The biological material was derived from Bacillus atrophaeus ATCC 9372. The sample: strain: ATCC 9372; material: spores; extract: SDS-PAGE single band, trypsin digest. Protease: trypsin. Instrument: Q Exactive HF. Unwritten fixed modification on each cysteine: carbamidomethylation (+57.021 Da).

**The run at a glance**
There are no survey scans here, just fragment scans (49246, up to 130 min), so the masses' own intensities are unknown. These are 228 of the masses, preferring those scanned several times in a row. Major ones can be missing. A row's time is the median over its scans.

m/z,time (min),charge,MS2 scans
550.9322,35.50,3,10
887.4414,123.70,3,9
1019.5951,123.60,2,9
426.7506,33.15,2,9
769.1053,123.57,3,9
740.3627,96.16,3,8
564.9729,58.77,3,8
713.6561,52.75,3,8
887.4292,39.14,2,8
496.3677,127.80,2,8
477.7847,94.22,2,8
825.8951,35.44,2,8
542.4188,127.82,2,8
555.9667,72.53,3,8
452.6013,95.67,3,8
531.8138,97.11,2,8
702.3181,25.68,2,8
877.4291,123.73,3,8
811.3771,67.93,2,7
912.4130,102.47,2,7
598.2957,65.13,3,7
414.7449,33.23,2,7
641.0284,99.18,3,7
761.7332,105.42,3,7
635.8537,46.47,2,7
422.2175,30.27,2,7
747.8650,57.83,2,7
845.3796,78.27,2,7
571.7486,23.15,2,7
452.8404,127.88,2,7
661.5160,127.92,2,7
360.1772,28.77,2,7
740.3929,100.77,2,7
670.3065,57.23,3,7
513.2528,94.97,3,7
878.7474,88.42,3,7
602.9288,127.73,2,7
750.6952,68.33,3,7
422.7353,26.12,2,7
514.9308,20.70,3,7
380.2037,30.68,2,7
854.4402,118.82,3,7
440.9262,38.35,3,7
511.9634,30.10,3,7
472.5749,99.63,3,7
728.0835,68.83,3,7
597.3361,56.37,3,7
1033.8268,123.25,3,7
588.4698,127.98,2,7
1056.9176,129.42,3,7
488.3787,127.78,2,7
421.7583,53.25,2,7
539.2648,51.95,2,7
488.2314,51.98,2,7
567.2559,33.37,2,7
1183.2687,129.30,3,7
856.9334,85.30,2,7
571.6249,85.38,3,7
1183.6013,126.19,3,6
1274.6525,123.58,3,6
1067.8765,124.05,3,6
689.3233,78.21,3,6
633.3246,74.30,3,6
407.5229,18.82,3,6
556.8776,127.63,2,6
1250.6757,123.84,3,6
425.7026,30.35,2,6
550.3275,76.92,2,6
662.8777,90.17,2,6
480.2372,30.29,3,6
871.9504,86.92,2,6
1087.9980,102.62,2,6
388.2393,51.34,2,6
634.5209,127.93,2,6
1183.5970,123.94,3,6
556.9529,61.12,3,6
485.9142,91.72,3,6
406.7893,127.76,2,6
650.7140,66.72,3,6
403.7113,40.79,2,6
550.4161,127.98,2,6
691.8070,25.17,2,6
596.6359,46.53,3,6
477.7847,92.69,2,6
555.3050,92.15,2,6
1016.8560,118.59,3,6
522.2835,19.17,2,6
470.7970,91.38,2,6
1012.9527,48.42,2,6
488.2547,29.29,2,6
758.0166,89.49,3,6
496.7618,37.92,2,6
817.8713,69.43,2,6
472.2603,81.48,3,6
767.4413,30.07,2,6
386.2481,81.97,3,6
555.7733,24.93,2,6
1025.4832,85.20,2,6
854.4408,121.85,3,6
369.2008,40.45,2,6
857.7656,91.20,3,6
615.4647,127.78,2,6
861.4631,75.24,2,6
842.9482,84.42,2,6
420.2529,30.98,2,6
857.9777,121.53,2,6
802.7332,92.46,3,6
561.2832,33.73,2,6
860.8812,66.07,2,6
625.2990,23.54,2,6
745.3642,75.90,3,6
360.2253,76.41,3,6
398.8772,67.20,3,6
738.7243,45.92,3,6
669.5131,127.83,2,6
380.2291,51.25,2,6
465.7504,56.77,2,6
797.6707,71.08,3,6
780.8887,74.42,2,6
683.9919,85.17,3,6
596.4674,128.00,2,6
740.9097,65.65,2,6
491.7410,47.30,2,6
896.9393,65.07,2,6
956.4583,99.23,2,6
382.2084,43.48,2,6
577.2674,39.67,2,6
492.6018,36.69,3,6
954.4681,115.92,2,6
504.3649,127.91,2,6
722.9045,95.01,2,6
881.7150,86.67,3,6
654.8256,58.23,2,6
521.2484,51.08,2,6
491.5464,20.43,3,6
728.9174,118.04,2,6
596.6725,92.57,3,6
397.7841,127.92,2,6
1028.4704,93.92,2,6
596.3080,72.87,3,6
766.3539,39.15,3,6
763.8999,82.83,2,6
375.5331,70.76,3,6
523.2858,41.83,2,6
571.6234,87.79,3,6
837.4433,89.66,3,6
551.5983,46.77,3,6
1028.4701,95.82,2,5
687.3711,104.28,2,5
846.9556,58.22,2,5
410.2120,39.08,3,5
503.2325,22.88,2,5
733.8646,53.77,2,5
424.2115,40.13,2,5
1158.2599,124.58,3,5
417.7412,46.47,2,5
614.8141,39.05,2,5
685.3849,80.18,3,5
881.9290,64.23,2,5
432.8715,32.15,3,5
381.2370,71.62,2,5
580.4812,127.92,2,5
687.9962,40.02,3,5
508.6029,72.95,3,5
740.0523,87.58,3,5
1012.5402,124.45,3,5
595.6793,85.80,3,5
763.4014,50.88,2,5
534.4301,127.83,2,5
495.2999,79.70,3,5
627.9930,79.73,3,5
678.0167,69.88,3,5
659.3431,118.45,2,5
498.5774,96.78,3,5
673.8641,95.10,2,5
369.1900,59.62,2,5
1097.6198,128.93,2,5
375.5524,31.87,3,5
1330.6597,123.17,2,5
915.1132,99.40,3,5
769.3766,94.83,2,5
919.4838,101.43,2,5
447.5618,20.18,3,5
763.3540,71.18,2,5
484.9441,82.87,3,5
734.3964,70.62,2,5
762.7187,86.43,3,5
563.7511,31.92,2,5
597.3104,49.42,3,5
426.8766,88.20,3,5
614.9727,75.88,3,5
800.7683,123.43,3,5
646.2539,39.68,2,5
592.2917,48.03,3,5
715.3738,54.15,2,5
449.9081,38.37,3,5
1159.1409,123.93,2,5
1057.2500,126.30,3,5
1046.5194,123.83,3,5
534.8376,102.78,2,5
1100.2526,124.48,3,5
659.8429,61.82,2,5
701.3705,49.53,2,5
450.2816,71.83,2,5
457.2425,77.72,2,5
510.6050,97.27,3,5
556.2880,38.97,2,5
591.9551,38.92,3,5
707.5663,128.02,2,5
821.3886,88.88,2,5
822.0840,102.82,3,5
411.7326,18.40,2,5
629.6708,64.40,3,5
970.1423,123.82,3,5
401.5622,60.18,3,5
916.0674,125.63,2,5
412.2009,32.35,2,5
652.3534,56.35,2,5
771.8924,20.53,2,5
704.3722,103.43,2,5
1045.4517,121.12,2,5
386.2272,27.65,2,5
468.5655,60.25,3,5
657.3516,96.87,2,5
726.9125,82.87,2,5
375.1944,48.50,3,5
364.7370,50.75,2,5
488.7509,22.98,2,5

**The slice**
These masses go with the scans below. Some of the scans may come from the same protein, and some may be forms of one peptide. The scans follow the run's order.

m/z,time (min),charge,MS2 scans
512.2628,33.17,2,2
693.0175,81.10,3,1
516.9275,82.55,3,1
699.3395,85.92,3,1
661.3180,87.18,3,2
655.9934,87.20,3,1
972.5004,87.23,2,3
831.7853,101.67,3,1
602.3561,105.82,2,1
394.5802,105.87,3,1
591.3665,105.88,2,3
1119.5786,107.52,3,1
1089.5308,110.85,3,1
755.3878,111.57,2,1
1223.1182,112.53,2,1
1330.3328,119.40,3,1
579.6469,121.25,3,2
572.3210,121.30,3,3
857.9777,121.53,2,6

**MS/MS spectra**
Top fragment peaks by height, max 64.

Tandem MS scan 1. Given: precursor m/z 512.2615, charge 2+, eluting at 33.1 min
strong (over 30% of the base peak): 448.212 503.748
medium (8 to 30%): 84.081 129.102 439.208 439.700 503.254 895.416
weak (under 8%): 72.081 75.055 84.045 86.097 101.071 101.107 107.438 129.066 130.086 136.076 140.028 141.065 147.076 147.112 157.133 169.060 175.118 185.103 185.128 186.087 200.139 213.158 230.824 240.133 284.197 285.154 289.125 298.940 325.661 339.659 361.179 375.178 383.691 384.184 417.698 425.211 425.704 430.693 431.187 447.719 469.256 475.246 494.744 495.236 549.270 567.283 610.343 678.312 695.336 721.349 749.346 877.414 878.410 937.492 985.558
First choice: no peptide assigned

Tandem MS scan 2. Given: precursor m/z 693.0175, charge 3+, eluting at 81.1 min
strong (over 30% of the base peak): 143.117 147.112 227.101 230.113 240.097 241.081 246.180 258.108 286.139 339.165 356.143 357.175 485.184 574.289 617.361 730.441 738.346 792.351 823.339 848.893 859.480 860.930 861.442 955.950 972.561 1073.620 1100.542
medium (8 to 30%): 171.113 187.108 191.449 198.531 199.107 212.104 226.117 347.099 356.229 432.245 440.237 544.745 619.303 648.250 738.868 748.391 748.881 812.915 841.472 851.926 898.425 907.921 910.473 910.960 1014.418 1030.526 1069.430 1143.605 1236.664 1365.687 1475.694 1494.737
First choice: QEVPEEEYTIELGKADVK (near certain)
Source protein: Pyruvate dehydrogenase (E1 subunit beta) (BATR1942_05065, A0ABN3ZBK5)
Peak labels: y1 147.11 | y2 246.18 | y4 432.25 | y6 617.36 | y7 730.44 | y8 859.48 | y9 972.56 | y10 1073.62 | y11 1236.66 | y13 1494.74 | y15(2+) 860.93 | y15(3+) 574.29 | y16(2+) 910.47 | b2 258.11 | b3 357.18 | y8-H2O 841.47 | y13-H2O(2+) 738.87 | y15-H2O(2+) 851.93 | b2-H2O 240.10 | b2-NH3 241.08 | b3-H2O 339.17 | b7-H2O 823.34 | b16-NH3(2+) 907.92 | a2 230.11 | internal-LG-CO 143.12 | internal-LG 171.11 | internal-PE-CO 199.11 | internal-PE 227.10 | internal-ADV 286.14 | internal-PEE 356.14 | internal-PEEE 485.18 | internal-PEEEY 648.25

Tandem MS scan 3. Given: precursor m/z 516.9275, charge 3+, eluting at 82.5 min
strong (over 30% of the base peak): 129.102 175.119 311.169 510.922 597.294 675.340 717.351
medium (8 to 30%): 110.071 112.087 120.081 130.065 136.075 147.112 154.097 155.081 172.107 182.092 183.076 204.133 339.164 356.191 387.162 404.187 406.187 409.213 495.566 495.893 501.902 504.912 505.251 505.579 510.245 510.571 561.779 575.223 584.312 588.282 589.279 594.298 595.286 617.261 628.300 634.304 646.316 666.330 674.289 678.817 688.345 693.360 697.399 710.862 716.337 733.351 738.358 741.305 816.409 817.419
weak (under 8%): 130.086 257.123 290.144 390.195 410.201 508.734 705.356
First choice: no reliable match

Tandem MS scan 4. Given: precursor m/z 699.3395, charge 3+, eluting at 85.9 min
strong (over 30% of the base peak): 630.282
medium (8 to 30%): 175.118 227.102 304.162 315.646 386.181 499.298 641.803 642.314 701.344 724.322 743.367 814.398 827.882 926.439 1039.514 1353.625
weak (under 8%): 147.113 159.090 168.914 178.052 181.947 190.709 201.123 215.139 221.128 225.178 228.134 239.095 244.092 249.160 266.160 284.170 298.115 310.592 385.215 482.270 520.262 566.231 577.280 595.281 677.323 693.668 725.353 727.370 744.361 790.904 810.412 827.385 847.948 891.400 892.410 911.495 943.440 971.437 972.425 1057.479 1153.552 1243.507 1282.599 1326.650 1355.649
First choice: unidentified

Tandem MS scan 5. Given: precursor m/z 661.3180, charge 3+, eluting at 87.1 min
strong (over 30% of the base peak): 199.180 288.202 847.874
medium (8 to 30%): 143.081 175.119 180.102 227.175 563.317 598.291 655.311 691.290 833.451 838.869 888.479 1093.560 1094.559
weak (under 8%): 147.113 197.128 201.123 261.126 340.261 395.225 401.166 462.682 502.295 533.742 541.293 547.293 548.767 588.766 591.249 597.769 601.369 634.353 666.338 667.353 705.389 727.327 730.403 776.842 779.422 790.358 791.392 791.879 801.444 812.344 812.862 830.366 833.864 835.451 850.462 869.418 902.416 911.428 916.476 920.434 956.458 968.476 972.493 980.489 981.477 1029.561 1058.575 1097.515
First choice: AAEELEKDGISAEVVDLR and a calcium ion in place of two protons (+37.947 Da), position not fixed by the fragments (very likely)
Source protein: Pyruvate dehydrogenase (E1 subunit beta) (BATR1942_05065, A0ABN3ZBK5)
Peak labels: y1 175.12 | y2 288.20 | y4 502.30 | y5 601.37 | y6 730.40 | y7 801.44 | y8 888.48 | y10 1058.58 | y14(2+) 791.39 | y16(2+) 920.43 | b2 143.08 | b4 401.17 | b8(2+) 462.68 | b11(2+) 591.25 | b13(2+) 691.29 | b15(2+) 790.36 | b16(2+) 847.87 | y16-H2O(2+) 911.43 | b16-H2O(2+) 838.87 | parent-H2O(3+) 655.31 | internal-IS 201.12

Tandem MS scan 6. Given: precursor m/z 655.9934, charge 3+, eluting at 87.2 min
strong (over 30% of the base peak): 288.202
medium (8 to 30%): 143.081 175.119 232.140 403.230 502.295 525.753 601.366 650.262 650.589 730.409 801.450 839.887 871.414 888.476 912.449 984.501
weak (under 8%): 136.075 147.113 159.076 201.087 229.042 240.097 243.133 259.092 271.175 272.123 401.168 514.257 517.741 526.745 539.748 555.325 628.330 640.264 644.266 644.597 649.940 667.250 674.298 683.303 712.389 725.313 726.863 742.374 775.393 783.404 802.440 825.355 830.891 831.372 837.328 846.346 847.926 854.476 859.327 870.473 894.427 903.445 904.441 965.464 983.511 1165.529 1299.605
Compared with scan 5, the neutral mass is about 15.97 Da lighter. Recurring here: scan 5's b4, y1, y2, y4, y5, y6, y7 and y8. Moved by the same mass, divided by the ion's charge: scan 5's b13(2+) to 683.30, b16(2+) to 839.89, y14(2+) to 783.40, y16(2+) to 912.45.
First choice: AAEELEKDGISAEVVDLR + a sodium ion in place of a proton (+21.982 Da) (site open) (very likely)
Source protein: Pyruvate dehydrogenase (E1 subunit beta) (BATR1942_05065, A0ABN3ZBK5)
Peak labels: y1 175.12 | y2 288.20 | y3 403.23 | y4 502.30 | y5 601.37 | y6 730.41 | y7 801.45 | y8 888.48 | y13(2+) 726.86 | y14(2+) 783.40 | y15(2+) 847.93 | y16(2+) 912.45 | b2 143.08 | b3 272.12 | b4 401.17 | b5 514.26 | b10(2+) 539.75 | b11 1165.53 | b13(2+) 683.30 | b16(2+) 839.89 | y2-NH3 271.18 | y6-H2O 712.39 | y8-H2O 870.47 | y16-H2O(2+) 903.45 | b13-H2O(2+) 674.30 | b16-H2O(2+) 830.89 | b16-NH3(2+) 831.37 | internal-SA 159.08 | internal-AE 201.09 | internal-EL 243.13 | internal-EE 259.09

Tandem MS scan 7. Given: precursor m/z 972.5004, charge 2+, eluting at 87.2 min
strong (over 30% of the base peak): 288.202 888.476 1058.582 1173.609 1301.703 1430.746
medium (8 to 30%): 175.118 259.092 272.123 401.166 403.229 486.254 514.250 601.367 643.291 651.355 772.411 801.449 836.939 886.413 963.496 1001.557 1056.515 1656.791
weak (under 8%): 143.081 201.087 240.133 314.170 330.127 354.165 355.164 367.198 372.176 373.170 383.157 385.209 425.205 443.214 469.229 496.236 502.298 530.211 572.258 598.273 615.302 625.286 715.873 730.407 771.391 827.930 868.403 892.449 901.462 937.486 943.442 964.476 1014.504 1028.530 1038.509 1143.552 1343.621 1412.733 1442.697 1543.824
Against scan 6, this peptide measures about 21.97 Da lighter. Recurring here: scan 6's y1, y2, y3, y4, y5, y6, y7 and y8. Moved by the same mass, divided by the ion's charge: scan 6's b11 to 1143.55, y13(2+) to 715.87, y14(2+) to 772.41, y15(2+) to 836.94, y16(2+) to 901.46.
First choice: AAEELEKDGISAEVVDLR (near certain)
Source protein: Pyruvate dehydrogenase (E1 subunit beta) (BATR1942_05065, A0ABN3ZBK5)
Peak labels: y1 175.12 | y2 288.20 | y3 403.23 | y4 502.30 | y5 601.37 | y6 730.41 | y7 801.45 | y8 888.48 | y9 1001.56 | y10 1058.58 | y11 1173.61 | y12 1301.70 | y12(2+) 651.36 | y13 1430.75 | y13(2+) 715.87 | y14 1543.82 | y14(2+) 772.41 | y15(2+) 836.94 | y16(2+) 901.46 | b2 143.08 | b3 272.12 | b4 401.17 | b5 514.25 | b6 643.29 | b7 771.39 | b8 886.41 | b9 943.44 | b10 1056.52 | b11 1143.55 | b13 1343.62 | b14 1442.70 | b16 1656.79 | y13-H2O 1412.73 | y15-H2O(2+) 827.93 | y16-H2O(2+) 892.45 | b4-H2O 383.16 | b5-H2O 496.24 | b6-H2O 625.29 | b8-H2O 868.40 | b10-H2O 1038.51 | a4 373.17 | a5 486.25 | a6 615.30 | a10 1028.53 | parent-H2O(2+) 963.50 | internal-AE 201.09 | internal-EE 259.09 | internal-VVD 314.17 | internal-AEE 330.13 | internal-EEL-H2O 354.17 | internal-EEL 372.18 | internal-AEEL 443.21

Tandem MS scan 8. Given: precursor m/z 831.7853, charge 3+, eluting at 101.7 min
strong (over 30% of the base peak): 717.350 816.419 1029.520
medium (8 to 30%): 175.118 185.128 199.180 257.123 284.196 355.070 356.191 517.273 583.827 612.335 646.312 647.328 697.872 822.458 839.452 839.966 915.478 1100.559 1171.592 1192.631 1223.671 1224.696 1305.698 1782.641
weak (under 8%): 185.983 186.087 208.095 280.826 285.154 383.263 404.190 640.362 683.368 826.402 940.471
First choice: AIVVQEAQKQAGVAANVVAEINDR (near certain)
Source protein: Pyruvate dehydrogenase (E1 subunit beta) (BATR1942_05065, A0ABN3ZBK5)
Peak labels: y1 175.12 | y3 404.19 | y4 517.27 | y5 646.31 | y6 717.35 | y7 816.42 | y8 915.48 | y9 1029.52 | y10 1100.56 | y11 1171.59 | b2 185.13 | b3 284.20 | b4 383.26 | b6 640.36 | b8 839.45 | b11(2+) 583.83 | b12 1223.67 | b12(2+) 612.34 | b13-NH3 1305.70 | internal-AN 186.09 | internal-QAG 257.12 | internal-ANV 285.15 | internal-QAGV 356.19

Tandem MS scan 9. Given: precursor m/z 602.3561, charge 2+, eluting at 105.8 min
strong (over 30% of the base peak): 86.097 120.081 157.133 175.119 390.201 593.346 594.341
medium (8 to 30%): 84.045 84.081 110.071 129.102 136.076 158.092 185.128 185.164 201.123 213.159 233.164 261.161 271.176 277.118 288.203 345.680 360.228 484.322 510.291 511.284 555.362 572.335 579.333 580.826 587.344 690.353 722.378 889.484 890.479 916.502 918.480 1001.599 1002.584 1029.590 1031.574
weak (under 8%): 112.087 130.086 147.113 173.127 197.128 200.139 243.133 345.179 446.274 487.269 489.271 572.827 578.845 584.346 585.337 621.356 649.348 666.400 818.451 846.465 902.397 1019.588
First choice: AILSLEAPVLR plus a sodium ion in place of a proton (+21.982 Da), site not determined (very likely)
Source protein: Pyruvate dehydrogenase (E1 subunit beta) (BATR1942_05065, A0ABN3ZBK5)
Peak labels: y1 175.12 | y2 288.20 | y4 484.32 | y5 555.36 | y9 1019.59 | y9(2+) 510.29 | b2 185.13 | b6 649.35 | b9 916.50 | b10 1029.59 | y1-NH3 158.09 | y2-NH3 271.18 | y6-NH3(2+) 345.18 | y8-NH3 889.48 | a2 157.13 | a6 621.36 | a10 1001.60 | parent-H2O(2+) 593.35 | internal-LS-CO 173.13 | internal-VL-CO 185.16 | internal-PV 197.13 | internal-LS 201.12 | internal-VL 213.16 | imm L/I 86.10 | imm R-NH3 112.09

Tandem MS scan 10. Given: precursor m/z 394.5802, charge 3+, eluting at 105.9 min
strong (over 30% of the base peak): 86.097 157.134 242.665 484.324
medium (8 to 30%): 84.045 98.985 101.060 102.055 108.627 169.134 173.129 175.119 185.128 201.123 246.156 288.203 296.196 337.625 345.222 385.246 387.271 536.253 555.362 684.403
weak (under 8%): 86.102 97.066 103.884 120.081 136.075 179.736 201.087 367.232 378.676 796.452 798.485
Relative to scan 9, the neutral mass is about 21.98 Da lighter. The peaks in common include scan 9's b2, y1, y2, y4 and y5.
First choice: AILSLEAPVLR (near certain)
Source protein: Pyruvate dehydrogenase (E1 subunit beta) (BATR1942_05065, A0ABN3ZBK5)
Peak labels: y1 175.12 | y2 288.20 | y3 387.27 | y4 484.32 | y4(2+) 242.67 | y5 555.36 | y6 684.40 | b2 185.13 | b4 385.25 | b4-H2O 367.23 | a2 157.13 | internal-LS-CO 173.13 | internal-EA 201.09 | internal-LS 201.12 | imm E-H2O 84.05 | imm L/I 86.10 | imm E 102.06

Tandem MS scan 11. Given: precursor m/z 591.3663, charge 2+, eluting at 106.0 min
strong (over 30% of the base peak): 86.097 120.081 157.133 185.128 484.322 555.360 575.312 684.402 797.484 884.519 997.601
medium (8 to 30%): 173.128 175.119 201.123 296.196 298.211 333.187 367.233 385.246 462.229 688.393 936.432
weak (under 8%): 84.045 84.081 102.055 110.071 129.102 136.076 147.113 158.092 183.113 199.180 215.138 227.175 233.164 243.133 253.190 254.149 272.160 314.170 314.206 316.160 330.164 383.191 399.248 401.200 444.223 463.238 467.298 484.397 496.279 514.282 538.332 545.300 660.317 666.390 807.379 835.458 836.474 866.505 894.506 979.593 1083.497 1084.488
Same neutral mass as scan 10, in a different charge state and at about the same time. Shared peaks include that scan's b2, b4, y1, y4, y5 and y6.
First choice: AILSLEAPVLR (near certain)
Source protein: Pyruvate dehydrogenase (E1 subunit beta) (BATR1942_05065, A0ABN3ZBK5)
Peak labels: y1 175.12 | y4 484.32 | y5 555.36 | y6 684.40 | y7 797.48 | y7(2+) 399.25 | y8 884.52 | y9 997.60 | b2 185.13 | b3 298.21 | b4 385.25 | y1-NH3 158.09 | y4-NH3 467.30 | y5-NH3 538.33 | y6-H2O 666.39 | y8-H2O 866.51 | y9-H2O 979.59 | b4-H2O 367.23 | a2 157.13 | internal-LS-CO 173.13 | internal-LS-H2O 183.11 | internal-IL-CO 199.18 | internal-LS 201.12 | internal-LE-CO 215.14 | internal-IL 227.18 | internal-LE 243.13 | internal-ILS-H2O 296.20 | internal-LEA 314.17 | internal-ILS 314.21 | internal-SLE 330.16 | internal-SLEA 401.20 | imm E-H2O 84.05 | imm L/I 86.10 | imm E 102.06

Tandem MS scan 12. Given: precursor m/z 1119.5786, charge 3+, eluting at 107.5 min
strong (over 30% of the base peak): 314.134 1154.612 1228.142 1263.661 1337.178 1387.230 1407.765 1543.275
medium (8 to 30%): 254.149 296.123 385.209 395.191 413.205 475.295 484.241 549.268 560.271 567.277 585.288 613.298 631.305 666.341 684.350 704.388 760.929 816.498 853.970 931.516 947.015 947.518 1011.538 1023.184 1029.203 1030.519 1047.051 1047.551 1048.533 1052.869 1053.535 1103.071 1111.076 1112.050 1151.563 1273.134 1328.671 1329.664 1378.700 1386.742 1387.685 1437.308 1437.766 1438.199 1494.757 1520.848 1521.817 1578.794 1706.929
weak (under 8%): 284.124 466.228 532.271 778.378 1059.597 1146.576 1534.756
First choice: VTAPDTVFAFSQAESVWLPNHKDVLETARK (near certain)
Source protein: Pyruvate dehydrogenase (E1 subunit beta) (BATR1942_05065, A0ABN3ZBK5)
Peak labels: y4 475.30 | y7 816.50 | y8 931.52 | y9 1059.60 | y12 1407.77 | y12(2+) 704.39 | y13 1520.85 | y13(2+) 760.93 | y14 1706.93 | y14(2+) 853.97 | y16(2+) 947.02 | y17(2+) 1011.54 | y18(2+) 1047.05 | y19(2+) 1111.08 | y20(2+) 1154.61 | y21(2+) 1228.14 | y22(2+) 1263.66 | y23(2+) 1337.18 | y24(2+) 1386.74 | y26(2+) 1494.76 | y27(2+) 1543.28 | y28(2+) 1578.79 | y28(3+) 1052.87 | b5 484.24 | b6 585.29 | b7 684.35 | y23-NH3(2+) 1328.67 | y27-NH3(2+) 1534.76 | b3-H2O 254.15 | b5-H2O 466.23 | b6-H2O 567.28 | b7-H2O 666.34 | internal-APD 284.12 | internal-PDT-H2O 296.12 | internal-PDT 314.13 | internal-PDTV 413.21 | internal-PDTVF 560.27 | internal-PDTVFA 631.31 | y16(2+) M+1 947.52 | y18(2+) M+1 1047.55

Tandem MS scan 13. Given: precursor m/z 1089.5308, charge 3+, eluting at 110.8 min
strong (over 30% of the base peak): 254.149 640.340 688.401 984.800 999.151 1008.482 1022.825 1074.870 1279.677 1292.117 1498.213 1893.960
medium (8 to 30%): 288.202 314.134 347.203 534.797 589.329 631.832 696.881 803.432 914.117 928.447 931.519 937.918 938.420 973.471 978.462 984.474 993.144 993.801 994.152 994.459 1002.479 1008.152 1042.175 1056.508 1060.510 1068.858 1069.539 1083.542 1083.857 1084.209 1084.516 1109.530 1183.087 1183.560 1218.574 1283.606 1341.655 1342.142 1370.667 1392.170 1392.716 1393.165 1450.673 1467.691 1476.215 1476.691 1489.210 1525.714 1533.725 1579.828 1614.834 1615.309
Compared with scan 12, the neutral mass is about 90.14 Da lighter. Moved by the same mass, divided by the ion's charge: scan 12's y20(2+) to 1109.53 (y19(2+) here), y22(2+) to 1218.57 (y21(2+) here), y23(2+) to 1292.12 (y22(2+) here), y24(2+) to 1341.66 (y23(2+) here), y27(2+) to 1498.21 (y26(2+) here).
First choice: VTAPDTVFAFSQAESVWLPNHKDVLETAR + a calcium ion in place of two protons (+37.947 Da) (site open) (very likely)
Source protein: Pyruvate dehydrogenase (E1 subunit beta) (BATR1942_05065, A0ABN3ZBK5)
Peak labels: y3 347.20 | y5 589.33 | y6 688.40 | y7 803.43 | y8 931.52 | y9(2+) 534.80 | y11 1279.68 | y11(2+) 640.34 | y12(2+) 696.88 | y19(2+) 1109.53 | y21(2+) 1218.57 | y22(2+) 1292.12 | y23(2+) 1341.66 | y24(2+) 1392.17 | y26(2+) 1498.21 | y26(3+) 999.15 | y27(2+) 1533.73 | y27(3+) 1022.83 | y28(3+) 1056.51 | y11-NH3(2+) 631.83 | y22-NH3(2+) 1283.61 | y26-H2O(2+) 1489.21 | b3-H2O 254.15 | parent-H2O(3+) 1083.54 | parent-NH3(3+) 1083.86 | internal-PDT 314.13

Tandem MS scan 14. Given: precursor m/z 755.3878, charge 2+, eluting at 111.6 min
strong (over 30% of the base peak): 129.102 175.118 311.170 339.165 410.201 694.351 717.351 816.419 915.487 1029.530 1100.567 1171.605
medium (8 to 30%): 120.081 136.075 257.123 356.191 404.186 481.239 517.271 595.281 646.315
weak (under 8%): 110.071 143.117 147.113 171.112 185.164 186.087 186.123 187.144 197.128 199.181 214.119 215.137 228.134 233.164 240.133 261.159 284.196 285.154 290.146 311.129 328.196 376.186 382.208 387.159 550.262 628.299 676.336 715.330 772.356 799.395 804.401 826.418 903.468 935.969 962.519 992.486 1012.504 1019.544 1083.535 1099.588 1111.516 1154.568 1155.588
Against scan 8, this peptide measures about 983.57 Da lighter. The peaks in common include that scan's y4, y5, y6, y7, y8, y9, y10 and y11.
First choice: (-17.03)-QAGVAANVVAEINDR (near certain)
Source protein: Pyruvate dehydrogenase (E1 subunit beta) (BATR1942_05065, A0ABN3ZBK5)
Peak labels: y1 175.12 | y2 290.15 | y3 404.19 | y4 517.27 | y5 646.32 | y6 717.35 | y7 816.42 | y8 915.49 | y9 1029.53 | y10 1100.57 | y11 1171.61 | b4 339.17 | b5 410.20 | b6 481.24 | b7 595.28 | b8 694.35 | y3-NH3 387.16 | y5-H2O 628.30 | y7-NH3 799.40 | y9-NH3 1012.50 | y10-NH3 1083.54 | y11-NH3 1154.57 | b8-H2O 676.34 | a4 311.17 | a5 382.21 | internal-VA-CO 143.12 | internal-VA 171.11 | internal-AN 186.09 | internal-NV-CO 186.12 | internal-NV 214.12 | internal-IN 228.13 | internal-AAN 257.12 | internal-ANV 285.15 | internal-VAAN 356.19

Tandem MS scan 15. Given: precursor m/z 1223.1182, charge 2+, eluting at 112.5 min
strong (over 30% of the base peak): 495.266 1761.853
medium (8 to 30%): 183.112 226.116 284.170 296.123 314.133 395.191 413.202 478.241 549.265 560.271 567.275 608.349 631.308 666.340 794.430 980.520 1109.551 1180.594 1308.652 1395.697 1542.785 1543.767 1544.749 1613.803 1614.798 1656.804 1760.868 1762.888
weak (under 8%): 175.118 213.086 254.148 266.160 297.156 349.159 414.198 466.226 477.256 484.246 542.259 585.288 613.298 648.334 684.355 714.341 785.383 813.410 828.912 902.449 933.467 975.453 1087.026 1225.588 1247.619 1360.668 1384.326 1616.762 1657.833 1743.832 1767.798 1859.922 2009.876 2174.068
First choice: VTAPDTVFAFSQAESVWLPNHK as its M+1 isotope (near certain)
Source protein: Pyruvate dehydrogenase (E1 subunit beta) (BATR1942_05065, A0ABN3ZBK5)
Peak labels: y2 284.17 | y4 495.27 | y5 608.35 | y6 794.43 | y8 980.52 | y10 1180.59 | y11 1308.65 | y12 1395.70 | y13 1542.79 | y14 1613.80 | y15 1760.87 | y16 1859.92 | y19(2+) 1087.03 | b5 484.25 | b6 585.29 | b7 684.36 | b9 902.45 | y2-H2O 266.16 | y4-H2O 477.26 | y4-NH3 478.24 | y15-NH3 1743.83 | b2-H2O 183.11 | b3-H2O 254.15 | b5-H2O 466.23 | b6-H2O 567.28 | b7-H2O 666.34 | b8-H2O 813.41 | internal-PD 213.09 | internal-PDT-H2O 296.12 | internal-PDT 314.13 | internal-PNH 349.16 | internal-PDTV 413.20 | internal-PDTVF 560.27 | internal-PDTVFA 631.31 | y14 M+1 1614.80

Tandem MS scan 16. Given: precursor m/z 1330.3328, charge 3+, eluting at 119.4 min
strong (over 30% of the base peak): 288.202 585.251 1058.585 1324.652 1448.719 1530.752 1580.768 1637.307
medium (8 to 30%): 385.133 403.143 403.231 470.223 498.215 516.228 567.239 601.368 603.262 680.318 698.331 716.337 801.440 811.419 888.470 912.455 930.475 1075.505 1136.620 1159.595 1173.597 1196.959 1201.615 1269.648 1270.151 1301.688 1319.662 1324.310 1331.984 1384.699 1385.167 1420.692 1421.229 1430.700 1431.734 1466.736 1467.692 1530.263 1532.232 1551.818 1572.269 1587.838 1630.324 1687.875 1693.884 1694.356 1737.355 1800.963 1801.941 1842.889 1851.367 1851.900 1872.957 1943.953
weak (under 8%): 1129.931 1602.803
Against scan 7, this peptide measures about 2044.99 Da heavier. The peaks in common include scan 7's y2, y3, y5, y7, y8, y10, y11 and y12.
First choice: EGTDLSIITYGAMVHESLKAAEELEKDGISAEVVDLR (very likely)
Source protein: Pyruvate dehydrogenase (E1 subunit beta) (BATR1942_05065, A0ABN3ZBK5)
Peak labels: y2 288.20 | y3 403.23 | y5 601.37 | y7 801.44 | y8 888.47 | y10 1058.59 | y11 1173.60 | y12 1301.69 | y16 1801.94 | y17 1872.96 | y18 1943.95 | y21(2+) 1136.62 | y23(2+) 1269.65 | y25(2+) 1384.70 | y27(2+) 1448.72 | y28(2+) 1530.26 | y29(2+) 1580.77 | y30(2+) 1637.31 | y31(2+) 1693.88 | y32(2+) 1737.36 | b4 403.14 | b5 516.23 | b6 603.26 | b7 716.34 | b9 930.48 | b31(2+) 1630.32 | b35(2+) 1851.37 | y29-NH3(2+) 1572.27 | b4-H2O 385.13 | b5-H2O 498.22 | b6-H2O 585.25 | b7-H2O 698.33 | b8-H2O 811.42 | b9-H2O 912.46 | b10-H2O 1075.51 | b35-NH3(2+) 1842.89 | parent-H2O(3+) 1324.31 | parent-NH3(3+) 1324.65 | y23(2+) M+1 1270.15 | y28(2+) M+1 1530.75

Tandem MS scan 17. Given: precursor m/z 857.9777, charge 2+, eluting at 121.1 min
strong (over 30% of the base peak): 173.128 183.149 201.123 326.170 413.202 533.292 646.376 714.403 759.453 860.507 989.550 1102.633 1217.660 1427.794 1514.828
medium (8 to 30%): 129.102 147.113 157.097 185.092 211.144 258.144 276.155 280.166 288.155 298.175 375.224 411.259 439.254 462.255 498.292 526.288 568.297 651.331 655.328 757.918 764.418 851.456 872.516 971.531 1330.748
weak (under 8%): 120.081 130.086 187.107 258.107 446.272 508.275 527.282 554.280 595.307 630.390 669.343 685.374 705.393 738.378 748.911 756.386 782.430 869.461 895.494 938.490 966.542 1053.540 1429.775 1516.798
First choice: TVSPLDIETIIASVEK (near certain)
Source protein: Pyruvate dehydrogenase (E1 subunit beta) (BATR1942_05065, A0ABN3ZBK5)
Peak labels: y1 147.11 | y2 276.16 | y3 375.22 | y4 462.26 | y5 533.29 | y6 646.38 | y7 759.45 | y8 860.51 | y9 989.55 | y10 1102.63 | y11 1217.66 | y12 1330.75 | y13 1427.79 | y13(2+) 714.40 | y14 1514.83 | y14(2+) 757.92 | b2 201.12 | b3 288.16 | b5 498.29 | y1-H2O 129.10 | y1-NH3 130.09 | y2-H2O 258.14 | y9-H2O 971.53 | y13-H2O(2+) 705.39 | y14-H2O(2+) 748.91 | b6-H2O 595.31 | b9-H2O 938.49 | a2 173.13 | internal-SP-CO 157.10 | internal-PL-CO 183.15 | internal-SP 185.09 | internal-VS 187.11 | internal-PL 211.14 | internal-SPL-H2O 280.17 | internal-SPL 298.18 | internal-PLD 326.17 | internal-SPLD 413.20 | internal-PLDI 439.25 | internal-PLDIE 568.30 | internal-PLDIET 669.34

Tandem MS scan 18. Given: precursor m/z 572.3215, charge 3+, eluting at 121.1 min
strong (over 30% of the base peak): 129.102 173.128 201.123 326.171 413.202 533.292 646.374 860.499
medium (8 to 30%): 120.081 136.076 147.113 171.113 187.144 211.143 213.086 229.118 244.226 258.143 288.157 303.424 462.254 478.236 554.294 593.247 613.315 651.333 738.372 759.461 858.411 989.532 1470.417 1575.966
Same neutral mass as scan 17, in a different charge state and at about the same time. Recurring here: scan 17's b3, y1, y4, y5, y6, y7, y8 and y9.
First choice: TVSPLDIETIIASVEK (near certain)
Source protein: Pyruvate dehydrogenase (E1 subunit beta) (BATR1942_05065, A0ABN3ZBK5)
Peak labels: y1 147.11 | y4 462.25 | y5 533.29 | y6 646.37 | y7 759.46 | y8 860.50 | y9 989.53 | b2 201.12 | b3 288.16 | b6 613.32 | y1-H2O 129.10 | y2-H2O 258.14 | a2 173.13 | internal-PL 211.14 | internal-LD 229.12 | internal-PLD 326.17 | internal-SPLD 413.20

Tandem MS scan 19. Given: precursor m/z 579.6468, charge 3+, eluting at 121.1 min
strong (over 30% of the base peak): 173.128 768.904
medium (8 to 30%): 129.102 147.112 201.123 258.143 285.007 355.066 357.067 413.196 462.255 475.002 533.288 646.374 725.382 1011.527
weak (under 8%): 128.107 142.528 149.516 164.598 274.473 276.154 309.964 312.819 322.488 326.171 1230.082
Compared with scan 18, the neutral mass is about 21.98 Da heavier. The peaks in common include that scan's b2, y1, y4, y5 and y6. Shifted by that mass: that scan's y9 to 1011.53.
First choice: TVSPLDIETIIASVEK, carrying a sodium ion in place of a proton (+21.982 Da) at an undetermined site (very likely)
Source protein: Pyruvate dehydrogenase (E1 subunit beta) (BATR1942_05065, A0ABN3ZBK5)
Peak labels: y1 147.11 | y2 276.15 | y4 462.26 | y5 533.29 | y6 646.37 | y9 1011.53 | y13(2+) 725.38 | y14(2+) 768.90 | b2 201.12 | y1-H2O 129.10 | y2-H2O 258.14 | a2 173.13 | internal-PLD 326.17

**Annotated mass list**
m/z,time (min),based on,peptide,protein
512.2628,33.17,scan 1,no label,-
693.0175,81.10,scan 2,QEVPEEEYTIELGKADVK,Pyruvate dehydrogenase (E1 subunit beta) (A0ABN3ZBK5)
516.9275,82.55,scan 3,no label,-
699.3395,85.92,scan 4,no label,-
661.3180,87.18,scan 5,AAEELEKDGISAEVVDLR + a calcium ion in place of two protons (+37.947 Da) (site open),Pyruvate dehydrogenase (E1 subunit beta) (A0ABN3ZBK5)
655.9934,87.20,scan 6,"AAEELEKDGISAEVVDLR, carrying a sodium ion in place of a proton (+21.982 Da) at an undetermined site",Pyruvate dehydrogenase (E1 subunit beta) (A0ABN3ZBK5)
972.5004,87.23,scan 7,AAEELEKDGISAEVVDLR,Pyruvate dehydrogenase (E1 subunit beta) (A0ABN3ZBK5)
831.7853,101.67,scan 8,AIVVQEAQKQAGVAANVVAEINDR,Pyruvate dehydrogenase (E1 subunit beta) (A0ABN3ZBK5)
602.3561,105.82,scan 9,"AILSLEAPVLR and a sodium ion in place of a proton (+21.982 Da), position not fixed by the fragments",Pyruvate dehydrogenase (E1 subunit beta) (A0ABN3ZBK5)
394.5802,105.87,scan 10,AILSLEAPVLR,Pyruvate dehydrogenase (E1 subunit beta) (A0ABN3ZBK5)
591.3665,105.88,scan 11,AILSLEAPVLR,Pyruvate dehydrogenase (E1 subunit beta) (A0ABN3ZBK5)
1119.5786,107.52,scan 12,VTAPDTVFAFSQAESVWLPNHKDVLETARK,Pyruvate dehydrogenase (E1 subunit beta) (A0ABN3ZBK5)
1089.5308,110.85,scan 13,VTAPDTVFAFSQAESVWLPNHKDVLETAR + a calcium ion in place of two protons (+37.947 Da) (site open),Pyruvate dehydrogenase (E1 subunit beta) (A0ABN3ZBK5)
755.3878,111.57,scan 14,(-17.03)-QAGVAANVVAEINDR,Pyruvate dehydrogenase (E1 subunit beta) (A0ABN3ZBK5)
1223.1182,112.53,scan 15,VTAPDTVFAFSQAESVWLPNHK as its M+1 isotope,Pyruvate dehydrogenase (E1 subunit beta) (A0ABN3ZBK5)
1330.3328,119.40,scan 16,EGTDLSIITYGAMVHESLKAAEELEKDGISAEVVDLR,Pyruvate dehydrogenase (E1 subunit beta) (A0ABN3ZBK5)
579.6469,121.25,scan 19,"TVSPLDIETIIASVEK, carrying a sodium ion in place of a proton (+21.982 Da) at an undetermined site",Pyruvate dehydrogenase (E1 subunit beta) (A0ABN3ZBK5)
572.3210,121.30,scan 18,TVSPLDIETIIASVEK,Pyruvate dehydrogenase (E1 subunit beta) (A0ABN3ZBK5)
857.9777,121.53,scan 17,TVSPLDIETIIASVEK,Pyruvate dehydrogenase (E1 subunit beta) (A0ABN3ZBK5)

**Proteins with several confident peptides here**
- Scans 2, 5, 6, 7, 8, 9, 10, 11, 12, 13, 14, 15, 16, 17, 18 and 19: 10 peptides of Pyruvate dehydrogenase (E1 subunit beta) (BATR1942_05065, A0ABN3ZBK5). These scans cover residues 182-199, 201-253 and 257-321 of its 325 residues.